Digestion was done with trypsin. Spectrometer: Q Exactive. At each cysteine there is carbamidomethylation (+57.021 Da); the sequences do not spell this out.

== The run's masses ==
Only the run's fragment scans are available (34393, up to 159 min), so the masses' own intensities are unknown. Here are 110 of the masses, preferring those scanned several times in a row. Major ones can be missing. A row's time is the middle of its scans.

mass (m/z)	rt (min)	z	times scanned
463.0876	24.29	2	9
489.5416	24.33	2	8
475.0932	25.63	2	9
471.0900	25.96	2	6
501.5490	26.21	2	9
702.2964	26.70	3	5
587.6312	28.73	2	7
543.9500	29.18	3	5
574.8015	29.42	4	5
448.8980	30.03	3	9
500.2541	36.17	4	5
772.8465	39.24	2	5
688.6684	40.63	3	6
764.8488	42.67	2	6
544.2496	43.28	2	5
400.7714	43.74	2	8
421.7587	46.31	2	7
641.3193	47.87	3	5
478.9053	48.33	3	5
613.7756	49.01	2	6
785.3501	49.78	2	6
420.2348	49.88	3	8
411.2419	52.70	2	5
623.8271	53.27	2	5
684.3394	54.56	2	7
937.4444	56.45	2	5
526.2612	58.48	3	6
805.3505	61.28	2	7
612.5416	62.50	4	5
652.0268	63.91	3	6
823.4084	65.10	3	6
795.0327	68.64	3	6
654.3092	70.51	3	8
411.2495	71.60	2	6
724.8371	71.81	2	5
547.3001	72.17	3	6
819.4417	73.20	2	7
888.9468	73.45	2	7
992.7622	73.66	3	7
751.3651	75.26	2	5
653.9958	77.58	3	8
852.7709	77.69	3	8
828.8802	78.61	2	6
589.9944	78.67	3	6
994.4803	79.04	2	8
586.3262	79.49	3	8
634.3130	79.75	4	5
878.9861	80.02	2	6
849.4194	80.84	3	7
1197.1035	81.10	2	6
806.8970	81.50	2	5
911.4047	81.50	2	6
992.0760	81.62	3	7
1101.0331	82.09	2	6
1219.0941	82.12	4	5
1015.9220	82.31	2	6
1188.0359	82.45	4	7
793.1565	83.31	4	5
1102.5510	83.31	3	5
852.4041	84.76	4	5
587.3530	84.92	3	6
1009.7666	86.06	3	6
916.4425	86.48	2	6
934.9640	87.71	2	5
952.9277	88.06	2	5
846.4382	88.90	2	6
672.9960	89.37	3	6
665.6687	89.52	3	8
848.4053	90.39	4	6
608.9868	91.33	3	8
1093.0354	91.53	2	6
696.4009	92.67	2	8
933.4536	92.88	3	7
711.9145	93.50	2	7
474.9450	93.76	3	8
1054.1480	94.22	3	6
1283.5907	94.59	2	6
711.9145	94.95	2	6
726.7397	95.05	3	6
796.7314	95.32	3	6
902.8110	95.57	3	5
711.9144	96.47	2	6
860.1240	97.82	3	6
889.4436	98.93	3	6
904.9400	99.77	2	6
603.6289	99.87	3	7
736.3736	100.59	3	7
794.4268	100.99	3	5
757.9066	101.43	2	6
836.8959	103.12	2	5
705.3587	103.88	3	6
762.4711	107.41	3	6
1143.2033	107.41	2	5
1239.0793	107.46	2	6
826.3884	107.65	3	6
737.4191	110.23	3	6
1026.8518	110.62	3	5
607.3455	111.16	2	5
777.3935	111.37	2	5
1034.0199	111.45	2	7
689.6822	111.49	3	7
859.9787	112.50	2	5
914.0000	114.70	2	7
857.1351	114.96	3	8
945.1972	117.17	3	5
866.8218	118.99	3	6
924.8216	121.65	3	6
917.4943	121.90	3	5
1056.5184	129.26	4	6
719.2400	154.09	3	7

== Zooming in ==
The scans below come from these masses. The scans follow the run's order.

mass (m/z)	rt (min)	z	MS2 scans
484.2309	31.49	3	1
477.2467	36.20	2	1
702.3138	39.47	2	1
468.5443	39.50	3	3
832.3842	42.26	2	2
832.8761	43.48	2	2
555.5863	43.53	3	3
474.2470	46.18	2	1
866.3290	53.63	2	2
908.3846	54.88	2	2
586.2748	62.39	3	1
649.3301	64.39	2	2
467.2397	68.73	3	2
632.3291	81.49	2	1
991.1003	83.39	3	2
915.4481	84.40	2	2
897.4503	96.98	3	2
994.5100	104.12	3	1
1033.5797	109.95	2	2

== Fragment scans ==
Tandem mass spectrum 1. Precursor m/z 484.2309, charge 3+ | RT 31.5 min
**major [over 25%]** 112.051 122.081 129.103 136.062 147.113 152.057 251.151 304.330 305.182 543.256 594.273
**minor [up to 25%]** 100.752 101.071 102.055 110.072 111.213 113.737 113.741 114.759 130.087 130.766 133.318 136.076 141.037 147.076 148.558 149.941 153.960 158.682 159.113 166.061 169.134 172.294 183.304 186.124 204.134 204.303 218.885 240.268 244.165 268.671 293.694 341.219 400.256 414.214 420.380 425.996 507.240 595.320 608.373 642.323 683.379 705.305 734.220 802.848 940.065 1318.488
Possible sequences:
- LHYEVSQSSDTGK [0.99]
Peak assignments:
147.11: y1
204.13: y2
305.18: y3
507.24: y5
594.27: y6
251.15: b2
414.21: b3
543.26: b4
642.32: b5
129.10: y1-H2O
130.09: y1-NH3
186.12: y2-H2O
705.31: y7-NH3
101.07: immonium Q
102.06: immonium E
110.07: immonium H
136.08: immonium Y

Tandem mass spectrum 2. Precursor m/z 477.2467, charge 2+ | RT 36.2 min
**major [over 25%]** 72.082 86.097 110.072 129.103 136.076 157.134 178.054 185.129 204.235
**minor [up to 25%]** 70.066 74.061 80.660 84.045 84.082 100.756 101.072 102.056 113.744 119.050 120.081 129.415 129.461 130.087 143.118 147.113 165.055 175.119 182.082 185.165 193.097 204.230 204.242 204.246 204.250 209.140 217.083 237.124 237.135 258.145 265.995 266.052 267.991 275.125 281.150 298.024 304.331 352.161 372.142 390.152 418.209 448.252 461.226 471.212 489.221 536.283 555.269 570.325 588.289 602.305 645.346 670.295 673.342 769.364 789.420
Possible sequences:
- ALVDHHVY [0.99]
Peak assignments:
182.08: y1
281.15: y2
418.21: y3
555.27: y4
670.30: y5
769.36: y6
185.13: b2
536.28: b5
673.34: b6
157.13: a2
645.35: a6
209.14: int HV-CO
237.14: int HV
275.13: int HH
352.16: int VDH
390.15: int DHH
489.22: int VDHH
72.08: immonium V
86.10: immonium L/I
110.07: immonium H
136.08: immonium Y

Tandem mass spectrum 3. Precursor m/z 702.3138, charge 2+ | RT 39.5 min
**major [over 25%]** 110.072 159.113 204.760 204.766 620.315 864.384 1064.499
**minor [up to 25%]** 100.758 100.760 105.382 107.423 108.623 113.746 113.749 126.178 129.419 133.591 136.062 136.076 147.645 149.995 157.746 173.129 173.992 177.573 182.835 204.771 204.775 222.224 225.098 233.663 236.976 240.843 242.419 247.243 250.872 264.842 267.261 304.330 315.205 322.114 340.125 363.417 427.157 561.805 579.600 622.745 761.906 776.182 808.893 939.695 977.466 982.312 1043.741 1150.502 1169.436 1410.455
Possible sequences:
- DSHSIEDYQGPR [0.90]
Peak assignments:
620.32: y5
864.38: y7
977.47: y8
1064.50: y9
340.13: b3
427.16: b4
322.11: b3-H2O
110.07: immonium H
136.08: immonium Y

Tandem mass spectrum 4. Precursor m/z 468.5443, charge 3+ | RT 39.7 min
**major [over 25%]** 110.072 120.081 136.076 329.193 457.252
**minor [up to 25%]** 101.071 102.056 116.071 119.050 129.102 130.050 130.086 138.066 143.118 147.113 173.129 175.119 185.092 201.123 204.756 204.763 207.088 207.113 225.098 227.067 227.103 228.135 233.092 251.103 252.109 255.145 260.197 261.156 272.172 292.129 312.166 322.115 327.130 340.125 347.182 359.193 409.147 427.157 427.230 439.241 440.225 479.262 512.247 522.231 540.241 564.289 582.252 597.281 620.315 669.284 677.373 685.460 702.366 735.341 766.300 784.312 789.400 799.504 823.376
Same neutral mass as scan 3, at another charge and at about the same time. Recurring here: that scan's b3, b4 and y5.
Possible sequences:
- DSHSIEDYQGPR [0.99]
Peak assignments:
175.12: y1
272.17: y2
329.19: y3
457.25: y4
620.32: y5
735.34: y6
340.13: b3
427.16: b4
540.24: b5
669.28: b6
784.31: b7
255.15: y2-NH3
312.17: y3-NH3
439.24: y4-H2O
440.23: y4-NH3
322.12: b3-H2O
409.15: b4-H2O
522.23: b5-H2O
766.30: b7-H2O
512.25: a5
173.13: int SI-CO
201.12: int SI
207.09: int SH-H2O
225.10: int SH
292.13: int YQ
101.07: immonium Q
102.06: immonium E
110.07: immonium H
136.08: immonium Y

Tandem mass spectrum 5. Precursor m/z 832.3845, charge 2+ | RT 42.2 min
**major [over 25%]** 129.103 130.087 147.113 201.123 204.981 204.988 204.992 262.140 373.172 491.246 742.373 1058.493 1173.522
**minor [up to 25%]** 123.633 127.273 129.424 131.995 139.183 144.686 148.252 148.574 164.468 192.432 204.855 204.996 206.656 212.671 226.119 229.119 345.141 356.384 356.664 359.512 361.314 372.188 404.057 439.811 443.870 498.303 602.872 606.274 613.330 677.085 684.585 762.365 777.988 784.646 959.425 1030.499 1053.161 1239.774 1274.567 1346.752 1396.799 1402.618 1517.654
Possible sequences:
- DLIRDECGVDTQDK [0.99]
Peak assignments:
147.11: y1
262.14: y2
491.25: y4
606.27: y5
762.37: y7
229.12: b2
498.30: b4
613.33: b5
742.37: b6
959.43: b8
1058.49: b9
1173.52: b10
1274.57: b11
1402.62: b12
1517.65: b13
129.10: y1-H2O
130.09: y1-NH3
372.19: y3-H2O
373.17: y3-NH3
201.12: a2
1030.50: a9
345.14: int DTQ

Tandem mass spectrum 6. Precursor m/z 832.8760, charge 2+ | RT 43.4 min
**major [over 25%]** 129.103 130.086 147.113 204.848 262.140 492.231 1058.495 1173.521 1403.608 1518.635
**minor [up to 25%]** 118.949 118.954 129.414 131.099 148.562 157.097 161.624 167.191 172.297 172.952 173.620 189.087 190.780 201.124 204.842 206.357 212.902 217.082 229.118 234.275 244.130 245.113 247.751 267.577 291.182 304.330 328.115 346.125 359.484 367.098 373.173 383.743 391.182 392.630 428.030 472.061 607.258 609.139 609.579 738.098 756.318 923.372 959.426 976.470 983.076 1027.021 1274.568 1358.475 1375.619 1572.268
Compared with scan 5, the neutral mass is about 0.98 Da heavier. The peaks in common include scan 5's b2, b8, b9, b10, b11, y1 and y2. Moved by the same mass: scan 5's b12 to 1403.61, b13 to 1518.64, y4 to 492.23, y5 to 607.26.
Possible sequences:
- DLIRDECGVDTQ[Deamidated]DK [0.99]
Peak assignments:
147.11: y1
262.14: y2
391.18: y3
492.23: y4
607.26: y5
923.37: y8
229.12: b2
959.43: b8
1058.50: b9
1173.52: b10
1274.57: b11
1403.61: b12
1518.64: b13
129.10: y1-H2O
130.09: y1-NH3
244.13: y2-H2O
245.11: y2-NH3
373.17: y3-H2O
201.12: a2
1375.62: a12
157.10: int GV
189.09: int DT-CO
217.08: int DT
328.12: int DTQ[Deamidated]-H2O
346.13: int DTQ[Deamidated]

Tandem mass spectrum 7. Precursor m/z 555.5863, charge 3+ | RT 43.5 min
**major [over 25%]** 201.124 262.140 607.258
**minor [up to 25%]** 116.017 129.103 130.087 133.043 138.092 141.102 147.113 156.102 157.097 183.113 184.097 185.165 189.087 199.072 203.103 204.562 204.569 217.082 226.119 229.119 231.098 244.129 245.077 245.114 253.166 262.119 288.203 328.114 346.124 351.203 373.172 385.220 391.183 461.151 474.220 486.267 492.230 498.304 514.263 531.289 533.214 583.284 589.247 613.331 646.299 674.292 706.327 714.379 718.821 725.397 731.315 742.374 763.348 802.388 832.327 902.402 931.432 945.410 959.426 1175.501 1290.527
The same neutral mass as scan 6, in a different charge state and at about the same time. The peaks in common include that scan's b2, b8, y1, y2, y3, y4 and y5.
Possible sequences:
- DLIRDECGVDTQ[Deamidated]DK [0.99]
Peak assignments:
147.11: y1
262.14: y2
391.18: y3
492.23: y4
607.26: y5
706.33: y6
763.35: y7
718.82: y12²⁺
229.12: b2
498.30: b4
613.33: b5
742.37: b6
902.40: b7
959.43: b8
129.10: y1-H2O
130.09: y1-NH3
244.13: y2-H2O
245.11: y2-NH3
373.17: y3-H2O
474.22: y4-H2O
589.25: y5-H2O
201.12: a2
714.38: a6
931.43: a8
157.10: int GV
189.09: int DT-CO
199.07: int DT-H2O
203.10: int TQ[Deamidated]-CO
217.08: int DT
231.10: int TQ[Deamidated]
245.08: int DE
328.11: int DTQ[Deamidated]-H2O
346.12: int DTQ[Deamidated]
385.22: int IRD
461.15: int DTQ[Deamidated]D
514.26: int IRDE
133.04: immonium C(cam)

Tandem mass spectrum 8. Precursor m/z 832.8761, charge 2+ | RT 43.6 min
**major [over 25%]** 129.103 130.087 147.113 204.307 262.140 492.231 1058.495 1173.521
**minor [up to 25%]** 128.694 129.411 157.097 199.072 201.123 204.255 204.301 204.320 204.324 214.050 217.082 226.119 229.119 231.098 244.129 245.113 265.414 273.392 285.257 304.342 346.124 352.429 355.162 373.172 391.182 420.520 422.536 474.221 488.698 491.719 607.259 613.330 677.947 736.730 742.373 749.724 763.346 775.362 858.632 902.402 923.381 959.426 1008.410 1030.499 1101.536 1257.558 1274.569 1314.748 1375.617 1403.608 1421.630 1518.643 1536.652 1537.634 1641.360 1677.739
The same precursor as scan 6 and at about the same time. Shared peaks include scan 6's b12, b13, y1, y2, y3, y4, y5 and y8.
Possible sequences:
- DLIRDECGVDTQ[Deamidated]DK [0.99]
Peak assignments:
147.11: y1
262.14: y2
391.18: y3
492.23: y4
607.26: y5
763.35: y7
923.38: y8
775.36: y13²⁺
229.12: b2
613.33: b5
742.37: b6
902.40: b7
959.43: b8
1058.50: b9
1173.52: b10
1274.57: b11
1403.61: b12
1518.64: b13
129.10: y1-H2O
130.09: y1-NH3
244.13: y2-H2O
245.11: y2-NH3
373.17: y3-H2O
474.22: y4-H2O
201.12: a2
1030.50: a9
1375.62: a12
157.10: int GV
199.07: int DT-H2O
217.08: int DT
231.10: int TQ[Deamidated]
346.12: int DTQ[Deamidated]

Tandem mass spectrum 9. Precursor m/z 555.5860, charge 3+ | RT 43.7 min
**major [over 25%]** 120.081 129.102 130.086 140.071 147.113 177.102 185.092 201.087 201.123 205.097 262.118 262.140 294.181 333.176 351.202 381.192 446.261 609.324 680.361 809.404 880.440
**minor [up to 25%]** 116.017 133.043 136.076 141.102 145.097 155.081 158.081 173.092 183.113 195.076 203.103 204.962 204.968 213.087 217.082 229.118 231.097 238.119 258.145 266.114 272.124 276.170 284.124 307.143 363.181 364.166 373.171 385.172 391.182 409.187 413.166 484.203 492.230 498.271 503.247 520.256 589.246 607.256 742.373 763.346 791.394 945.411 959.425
The same precursor as scan 7 and at about the same time. Shared peaks include scan 7's b6, b8, y1, y2, y3, y4, y5 and y7.
Possible sequences:
- DLIRDECGVDTQ[Deamidated]DK [0.99]
Peak assignments:
147.11: y1
262.14: y2
391.18: y3
492.23: y4
607.26: y5
763.35: y7
229.12: b2
742.37: b6
959.43: b8
129.10: y1-H2O
130.09: y1-NH3
373.17: y3-H2O
589.25: y5-H2O
201.12: a2
272.12: int GVD
133.04: immonium C(cam)

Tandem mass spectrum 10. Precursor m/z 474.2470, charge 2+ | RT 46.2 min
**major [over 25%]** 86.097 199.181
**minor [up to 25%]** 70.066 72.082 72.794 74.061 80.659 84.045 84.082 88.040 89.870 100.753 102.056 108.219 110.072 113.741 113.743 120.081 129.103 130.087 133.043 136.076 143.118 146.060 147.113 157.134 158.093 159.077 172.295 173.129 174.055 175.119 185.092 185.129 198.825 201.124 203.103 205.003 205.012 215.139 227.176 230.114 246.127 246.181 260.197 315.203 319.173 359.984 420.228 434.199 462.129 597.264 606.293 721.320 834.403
Possible sequences:
- LLDGECLK [0.99]
Peak assignments:
147.11: y1
260.20: y2
420.23: y3
606.29: y5
721.32: y6
834.40: y7
227.18: b2
129.10: y1-H2O
130.09: y1-NH3
199.18: a2
462.13: int DGEC
84.05: immonium E-H2O
84.08: immonium K-NH3
86.10: immonium L/I
88.04: immonium D
102.06: immonium E
133.04: immonium C(cam)

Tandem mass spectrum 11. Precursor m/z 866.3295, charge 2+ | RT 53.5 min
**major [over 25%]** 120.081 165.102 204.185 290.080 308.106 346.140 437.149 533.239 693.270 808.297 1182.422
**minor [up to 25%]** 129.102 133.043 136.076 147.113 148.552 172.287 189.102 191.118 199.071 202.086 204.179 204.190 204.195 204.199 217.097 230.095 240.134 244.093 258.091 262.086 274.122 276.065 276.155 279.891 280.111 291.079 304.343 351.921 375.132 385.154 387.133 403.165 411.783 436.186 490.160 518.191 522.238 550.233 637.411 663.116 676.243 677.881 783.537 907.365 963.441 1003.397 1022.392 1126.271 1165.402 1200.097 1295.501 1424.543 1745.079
Possible sequences:
- FCELCDVDCPCEK [0.99]
Peak assignments:
147.11: y1
276.16: y2
436.19: y3
533.24: y4
693.27: y5
808.30: y6
907.37: y7
1022.39: y8
1182.42: y9
1295.50: y10
1424.54: y11
308.11: b2
437.15: b3
550.23: b4
129.10: y1-H2O
676.24: y5-NH3
1165.40: y9-NH3
280.11: a2
522.24: a4
230.10: int CP-CO
258.09: int CP
262.09: int CE-CO
274.12: int LC
276.07: int CD
290.08: int CE
375.13: int CDV
385.15: int CEL-H2O
387.13: int PCE
403.17: int CEL
490.16: int CDVD
518.19: int ELCD
120.08: immonium F
133.04: immonium C(cam)

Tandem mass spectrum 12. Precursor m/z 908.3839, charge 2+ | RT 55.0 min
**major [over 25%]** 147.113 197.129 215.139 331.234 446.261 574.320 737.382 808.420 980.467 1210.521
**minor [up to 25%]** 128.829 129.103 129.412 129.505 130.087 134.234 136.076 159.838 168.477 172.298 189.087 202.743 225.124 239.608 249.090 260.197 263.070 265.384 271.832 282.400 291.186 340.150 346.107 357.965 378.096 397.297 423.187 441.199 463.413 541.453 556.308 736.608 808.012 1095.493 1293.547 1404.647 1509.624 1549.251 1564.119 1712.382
Possible sequences:
- ELDTM[Oxidation]DDGDAYQDALK [0.99]
Peak assignments:
147.11: y1
260.20: y2
331.23: y3
446.26: y4
574.32: y5
737.38: y6
808.42: y7
980.47: y9
1095.49: y10
1210.52: y11
129.10: y1-H2O
130.09: y1-NH3
556.31: y5-H2O
1509.62: y14-CH4SO
225.12: b2-H2O
340.15: b3-H2O
441.20: b4-H2O
215.14: a2
249.09: int TM[Oxidation]
263.07: int M[Oxidation]D
378.10: int M[Oxidation]DD
136.08: immonium Y

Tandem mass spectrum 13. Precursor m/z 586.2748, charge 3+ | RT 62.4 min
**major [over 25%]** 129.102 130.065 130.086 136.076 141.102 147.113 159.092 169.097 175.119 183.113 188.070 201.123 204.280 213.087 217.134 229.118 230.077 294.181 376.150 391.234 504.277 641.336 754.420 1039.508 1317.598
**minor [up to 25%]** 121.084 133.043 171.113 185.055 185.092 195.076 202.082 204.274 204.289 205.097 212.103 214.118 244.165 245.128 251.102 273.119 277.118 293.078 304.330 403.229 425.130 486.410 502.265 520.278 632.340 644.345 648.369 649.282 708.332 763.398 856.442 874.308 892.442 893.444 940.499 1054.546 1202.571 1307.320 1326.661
Possible sequences:
- IDNPDYFEDKEPFK [0.99]
Peak assignments:
147.11: y1
294.18: y2
391.23: y3
520.28: y4
648.37: y5
763.40: y6
892.44: y7
1039.51: y8
1202.57: y9
1317.60: y10
229.12: b2
129.10: y1-H2O
130.09: y1-NH3
502.27: y4-H2O
201.12: a2
376.15: int PDY
136.08: immonium Y

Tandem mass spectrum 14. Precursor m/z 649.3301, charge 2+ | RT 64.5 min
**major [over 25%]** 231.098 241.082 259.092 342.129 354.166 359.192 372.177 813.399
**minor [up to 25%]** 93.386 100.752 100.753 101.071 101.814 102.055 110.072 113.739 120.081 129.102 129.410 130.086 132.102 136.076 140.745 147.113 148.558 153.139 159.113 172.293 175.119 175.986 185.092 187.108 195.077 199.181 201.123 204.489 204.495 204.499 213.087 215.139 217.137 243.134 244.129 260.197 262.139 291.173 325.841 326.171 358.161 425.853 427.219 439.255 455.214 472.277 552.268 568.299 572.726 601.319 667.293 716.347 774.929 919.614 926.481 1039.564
Possible sequences:
- EELLPDELPDK [0.99]
Peak assignments:
147.11: y1
262.14: y2
359.19: y3
472.28: y4
601.32: y5
716.35: y6
813.40: y7
926.48: y8
1039.56: y9
259.09: b2
372.18: b3
129.10: y1-H2O
130.09: y1-NH3
244.13: y2-H2O
241.08: b2-H2O
354.17: b3-H2O
102.06: a1
231.10: a2
185.09: int PD-CO
213.09: int PD
215.14: int EL-CO
243.13: int EL
326.17: int LPD
342.13: int PDE
358.16: int DEL
439.26: int LLPD
455.21: int LPDE
552.27: int PDELP
667.29: int PDELPD

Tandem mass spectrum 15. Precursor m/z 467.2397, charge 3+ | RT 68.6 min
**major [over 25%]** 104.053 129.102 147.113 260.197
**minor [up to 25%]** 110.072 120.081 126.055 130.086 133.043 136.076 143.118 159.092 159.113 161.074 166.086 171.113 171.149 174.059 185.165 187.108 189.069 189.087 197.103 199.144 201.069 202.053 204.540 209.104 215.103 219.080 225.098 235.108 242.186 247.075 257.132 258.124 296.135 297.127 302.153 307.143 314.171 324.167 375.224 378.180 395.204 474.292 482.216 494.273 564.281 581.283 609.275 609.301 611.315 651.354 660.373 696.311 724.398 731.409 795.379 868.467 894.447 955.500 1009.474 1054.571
Possible sequences:
- MDVVSHAWVDLK [0.99]
Peak assignments:
147.11: y1
260.20: y2
375.22: y3
474.29: y4
660.37: y5
731.41: y6
868.47: y7
955.50: y8
1054.57: y9
247.08: b2
129.10: y1-H2O
130.09: y1-NH3
242.19: y2-H2O
219.08: a2
159.11: int VS-CO
171.15: int VV-CO
187.11: int VS
197.10: int SH-CO
199.14: int VV
209.10: int HA
215.10: int DV
225.10: int SH
258.12: int AW
296.14: int SHA
314.17: int DVV
324.17: int VSH
395.20: int VSHA
482.22: int SHAW
104.05: immonium M
110.07: immonium H
159.09: immonium W

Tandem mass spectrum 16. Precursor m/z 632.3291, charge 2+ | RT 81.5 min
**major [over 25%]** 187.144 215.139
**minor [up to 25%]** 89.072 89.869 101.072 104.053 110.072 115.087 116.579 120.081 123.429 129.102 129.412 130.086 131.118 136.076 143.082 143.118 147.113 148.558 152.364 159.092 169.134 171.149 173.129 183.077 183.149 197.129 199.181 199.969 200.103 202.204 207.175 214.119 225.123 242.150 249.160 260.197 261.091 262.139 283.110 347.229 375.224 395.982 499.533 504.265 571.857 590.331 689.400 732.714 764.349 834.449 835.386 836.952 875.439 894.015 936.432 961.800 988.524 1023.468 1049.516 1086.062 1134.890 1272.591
Possible sequences:
- TLITAMEELDK [0.99]
Peak assignments:
147.11: y1
262.14: y2
375.22: y3
504.27: y4
764.35: y6
835.39: y7
936.43: y8
1049.52: y9
215.14: b2
129.10: y1-H2O
130.09: y1-NH3
197.13: b2-H2O
187.14: a2
261.09: int ME
104.05: immonium M

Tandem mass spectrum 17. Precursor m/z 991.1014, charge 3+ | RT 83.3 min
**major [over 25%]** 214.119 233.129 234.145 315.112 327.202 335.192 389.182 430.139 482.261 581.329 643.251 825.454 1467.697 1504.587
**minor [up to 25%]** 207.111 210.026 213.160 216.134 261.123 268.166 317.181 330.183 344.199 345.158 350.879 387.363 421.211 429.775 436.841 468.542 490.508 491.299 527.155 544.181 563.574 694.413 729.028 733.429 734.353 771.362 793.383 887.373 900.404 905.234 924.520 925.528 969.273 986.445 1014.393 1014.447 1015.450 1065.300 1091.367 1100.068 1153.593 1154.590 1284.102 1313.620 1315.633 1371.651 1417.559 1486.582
Possible sequences:
- VNLFCHENCQDSPGCDNVMIVFTSK [0.99]
Peak assignments:
234.15: y2
335.19: y3
482.26: y4
581.33: y5
694.41: y6
825.45: y7
924.52: y8
1153.59: y10
1313.62: y11
1467.70: y13
734.35: y13²⁺
214.12: b2
327.20: b3
771.36: b6
900.40: b7
1014.45: b8
1417.56: b11
1504.59: b12
216.13: y2-H2O
317.18: y3-H2O
1486.58: b12-H2O
986.45: a8
213.16: int IV
315.11: int PGC
344.20: int VMI
345.16: int NVM
430.14: int PGCD
544.18: int PGCDN
643.25: int PGCDNV
1015.45: b8 isotope
1154.59: y10 isotope

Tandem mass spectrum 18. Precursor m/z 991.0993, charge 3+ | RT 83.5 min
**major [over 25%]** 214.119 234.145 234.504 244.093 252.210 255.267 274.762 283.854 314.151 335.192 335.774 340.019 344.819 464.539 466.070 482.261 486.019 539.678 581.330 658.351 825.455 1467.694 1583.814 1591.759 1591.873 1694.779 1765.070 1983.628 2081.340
Same precursor as scan 17 and at about the same time. Shared peaks include that scan's b2, y2, y3, y4, y5, y7 and y13.
Possible sequences:
- VNLFCHENCQDSPGCDNVMIVFTSK [0.90]
Peak assignments:
234.15: y2
335.19: y3
482.26: y4
581.33: y5
825.46: y7
1467.69: y13
214.12: b2

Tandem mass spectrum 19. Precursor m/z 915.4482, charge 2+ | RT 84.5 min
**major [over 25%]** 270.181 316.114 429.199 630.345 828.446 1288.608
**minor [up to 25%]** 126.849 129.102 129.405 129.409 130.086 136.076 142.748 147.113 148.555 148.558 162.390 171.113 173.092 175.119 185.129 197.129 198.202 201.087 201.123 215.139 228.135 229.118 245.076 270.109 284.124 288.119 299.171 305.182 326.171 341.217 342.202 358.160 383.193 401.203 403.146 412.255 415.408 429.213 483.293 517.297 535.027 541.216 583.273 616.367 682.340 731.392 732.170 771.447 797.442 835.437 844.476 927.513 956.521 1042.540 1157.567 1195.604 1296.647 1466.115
Possible sequences:
- AEDLIMDDVPDVAEAVK [0.99]
Peak assignments:
147.11: y1
517.30: y5
616.37: y6
731.39: y7
828.45: y8
927.51: y9
1042.54: y10
1157.57: y11
1288.61: y12
201.09: b2
316.11: b3
429.20: b4
129.10: y1-H2O
130.09: y1-NH3
173.09: a2
288.12: a3
401.20: a4
171.11: int VA
197.13: int VP
201.12: int DL-CO
229.12: int DL
245.08: int ED
342.20: int DLI
358.16: int EDL
383.19: int PDVA
583.27: int PDVAEA

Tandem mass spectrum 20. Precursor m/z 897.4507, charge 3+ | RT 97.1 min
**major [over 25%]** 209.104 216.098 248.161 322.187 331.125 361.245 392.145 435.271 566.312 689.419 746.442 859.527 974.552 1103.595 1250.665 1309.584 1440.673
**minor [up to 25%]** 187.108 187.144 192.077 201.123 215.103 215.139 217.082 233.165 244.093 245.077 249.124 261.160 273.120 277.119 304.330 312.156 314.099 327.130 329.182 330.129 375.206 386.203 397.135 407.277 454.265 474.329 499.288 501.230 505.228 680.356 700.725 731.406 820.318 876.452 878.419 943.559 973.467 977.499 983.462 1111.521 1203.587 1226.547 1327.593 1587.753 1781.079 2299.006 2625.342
Possible sequences:
- AHLLMNSESQDTIFEDIGSQILTK [0.99]
Peak assignments:
248.16: y2
361.25: y3
474.33: y4
689.42: y6
746.44: y7
859.53: y8
974.55: y9
1103.60: y10
1250.67: y11
209.10: b2
322.19: b3
435.27: b4
566.31: b5
680.36: b6
983.46: b9
1111.52: b10
1226.55: b11
1327.59: b12
1440.67: b13
1587.75: b14
878.42: b8-H2O
1309.58: b12-H2O
407.28: a4
187.14: int TI-CO
215.14: int TI
216.10: int SQ
217.08: int SE
233.17: int IF-CO
244.09: int QD
245.08: int ED
249.12: int FE-CO
261.16: int IF
273.12: int GSQ
277.12: int FE
329.18: int SQI
331.13: int NSE
386.20: int IGSQ
392.15: int FED
505.23: int IFED

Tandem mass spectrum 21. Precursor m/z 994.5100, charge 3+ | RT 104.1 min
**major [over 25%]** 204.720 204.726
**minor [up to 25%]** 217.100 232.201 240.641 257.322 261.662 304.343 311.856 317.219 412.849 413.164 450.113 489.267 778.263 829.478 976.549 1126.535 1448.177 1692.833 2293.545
Possible sequences:
- SVTLHDTGSVELSDLSSQFFLQVGDIGK isolated at M+2 [0.60]
Peak assignments:
317.22: y3
489.27: y5
829.48: y8
976.55: y9
1126.54: b11

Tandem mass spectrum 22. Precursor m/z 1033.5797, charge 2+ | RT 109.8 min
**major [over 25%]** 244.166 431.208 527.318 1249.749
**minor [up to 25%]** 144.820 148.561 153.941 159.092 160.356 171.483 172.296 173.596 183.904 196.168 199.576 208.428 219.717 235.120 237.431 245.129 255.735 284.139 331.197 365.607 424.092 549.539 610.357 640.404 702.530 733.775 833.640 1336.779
Possible sequences: not identified

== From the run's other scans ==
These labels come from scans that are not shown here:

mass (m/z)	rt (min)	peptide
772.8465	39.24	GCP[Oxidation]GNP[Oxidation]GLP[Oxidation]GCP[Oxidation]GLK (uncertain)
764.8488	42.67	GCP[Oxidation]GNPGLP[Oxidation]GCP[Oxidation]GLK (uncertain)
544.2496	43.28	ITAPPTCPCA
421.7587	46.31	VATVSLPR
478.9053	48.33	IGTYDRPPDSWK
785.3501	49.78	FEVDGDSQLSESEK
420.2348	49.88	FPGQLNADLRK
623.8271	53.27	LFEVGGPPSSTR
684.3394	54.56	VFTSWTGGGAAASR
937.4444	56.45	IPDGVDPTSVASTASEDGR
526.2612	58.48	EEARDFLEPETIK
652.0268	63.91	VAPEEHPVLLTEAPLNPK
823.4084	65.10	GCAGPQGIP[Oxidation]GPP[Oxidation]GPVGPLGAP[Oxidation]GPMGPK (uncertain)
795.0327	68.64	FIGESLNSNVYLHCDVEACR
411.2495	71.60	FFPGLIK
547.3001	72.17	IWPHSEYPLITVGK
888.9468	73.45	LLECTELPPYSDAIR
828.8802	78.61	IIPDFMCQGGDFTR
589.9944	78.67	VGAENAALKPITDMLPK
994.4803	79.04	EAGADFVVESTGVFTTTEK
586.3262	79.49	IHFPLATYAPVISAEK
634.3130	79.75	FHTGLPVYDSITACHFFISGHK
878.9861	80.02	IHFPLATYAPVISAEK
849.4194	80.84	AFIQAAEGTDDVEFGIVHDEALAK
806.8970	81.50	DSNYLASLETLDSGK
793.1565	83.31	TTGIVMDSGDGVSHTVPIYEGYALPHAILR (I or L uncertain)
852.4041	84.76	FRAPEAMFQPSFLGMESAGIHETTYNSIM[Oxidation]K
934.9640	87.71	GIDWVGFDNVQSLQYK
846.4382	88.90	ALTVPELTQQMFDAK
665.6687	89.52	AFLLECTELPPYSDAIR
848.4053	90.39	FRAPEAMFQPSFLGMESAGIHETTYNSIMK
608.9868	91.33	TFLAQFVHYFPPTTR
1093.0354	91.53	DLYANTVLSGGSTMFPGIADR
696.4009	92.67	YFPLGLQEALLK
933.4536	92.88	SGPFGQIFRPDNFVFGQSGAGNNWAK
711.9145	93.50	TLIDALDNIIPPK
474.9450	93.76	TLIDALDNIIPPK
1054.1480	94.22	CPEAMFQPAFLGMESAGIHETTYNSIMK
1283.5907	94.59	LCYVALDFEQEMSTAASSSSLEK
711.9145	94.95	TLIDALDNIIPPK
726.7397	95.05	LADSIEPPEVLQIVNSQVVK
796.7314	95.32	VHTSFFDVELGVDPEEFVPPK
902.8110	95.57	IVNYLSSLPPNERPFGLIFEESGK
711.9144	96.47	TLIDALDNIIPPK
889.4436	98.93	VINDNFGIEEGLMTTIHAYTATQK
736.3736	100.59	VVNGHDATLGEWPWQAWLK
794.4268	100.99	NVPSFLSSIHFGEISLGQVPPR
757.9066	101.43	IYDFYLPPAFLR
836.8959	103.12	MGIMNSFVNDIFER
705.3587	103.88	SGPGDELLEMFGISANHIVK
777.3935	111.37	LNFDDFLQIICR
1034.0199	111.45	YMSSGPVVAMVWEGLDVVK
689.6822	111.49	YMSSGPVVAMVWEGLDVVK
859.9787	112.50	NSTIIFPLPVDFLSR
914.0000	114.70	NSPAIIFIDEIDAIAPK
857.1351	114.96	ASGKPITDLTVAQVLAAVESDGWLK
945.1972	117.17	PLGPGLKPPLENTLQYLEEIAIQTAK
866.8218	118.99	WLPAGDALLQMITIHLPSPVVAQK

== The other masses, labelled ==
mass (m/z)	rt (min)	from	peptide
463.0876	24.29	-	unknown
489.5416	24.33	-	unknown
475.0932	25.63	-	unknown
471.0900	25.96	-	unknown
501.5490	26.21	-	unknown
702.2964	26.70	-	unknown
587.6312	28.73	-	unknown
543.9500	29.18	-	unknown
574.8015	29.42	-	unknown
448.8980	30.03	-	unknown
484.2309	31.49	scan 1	LHYEVSQSSDTGK
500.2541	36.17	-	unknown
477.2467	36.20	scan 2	ALVDHHVY
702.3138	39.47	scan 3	DSHSIEDYQGPR
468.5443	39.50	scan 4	DSHSIEDYQGPR
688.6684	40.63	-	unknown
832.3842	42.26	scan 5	DLIRDECGVDTQDK
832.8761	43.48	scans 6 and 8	DLIRDECGVDTQ[Deamidated]DK
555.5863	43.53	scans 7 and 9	DLIRDECGVDTQ[Deamidated]DK
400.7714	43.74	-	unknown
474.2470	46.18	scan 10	LLDGECLK
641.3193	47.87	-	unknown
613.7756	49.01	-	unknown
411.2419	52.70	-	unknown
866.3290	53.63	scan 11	FCELCDVDCPCEK
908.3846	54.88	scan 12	ELDTM[Oxidation]DDGDAYQDALK
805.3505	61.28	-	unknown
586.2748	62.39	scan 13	IDNPDYFEDKEPFK
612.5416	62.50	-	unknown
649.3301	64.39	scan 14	EELLPDELPDK
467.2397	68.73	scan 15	MDVVSHAWVDLK
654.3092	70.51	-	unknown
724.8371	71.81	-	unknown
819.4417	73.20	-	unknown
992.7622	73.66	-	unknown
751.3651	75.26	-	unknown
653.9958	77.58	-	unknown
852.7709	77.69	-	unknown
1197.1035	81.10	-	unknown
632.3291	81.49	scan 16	TLITAMEELDK
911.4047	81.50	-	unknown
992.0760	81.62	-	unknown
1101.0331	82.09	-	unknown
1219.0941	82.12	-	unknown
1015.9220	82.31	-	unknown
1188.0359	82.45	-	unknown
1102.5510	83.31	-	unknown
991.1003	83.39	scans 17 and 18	VNLFCHENCQDSPGCDNVMIVFTSK
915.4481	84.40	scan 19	AEDLIMDDVPDVAEAVK
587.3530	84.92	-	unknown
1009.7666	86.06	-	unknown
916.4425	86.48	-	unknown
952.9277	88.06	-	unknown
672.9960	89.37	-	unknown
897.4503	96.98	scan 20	AHLLMNSESQDTIFEDIGSQILTK
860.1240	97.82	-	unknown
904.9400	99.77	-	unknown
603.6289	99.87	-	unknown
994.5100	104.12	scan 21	SVTLHDTGSVELSDLSSQFFLQVGDIGK isolated at M+2 (uncertain)
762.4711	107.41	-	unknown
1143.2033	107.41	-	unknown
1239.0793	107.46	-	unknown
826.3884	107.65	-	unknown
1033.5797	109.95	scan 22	unknown
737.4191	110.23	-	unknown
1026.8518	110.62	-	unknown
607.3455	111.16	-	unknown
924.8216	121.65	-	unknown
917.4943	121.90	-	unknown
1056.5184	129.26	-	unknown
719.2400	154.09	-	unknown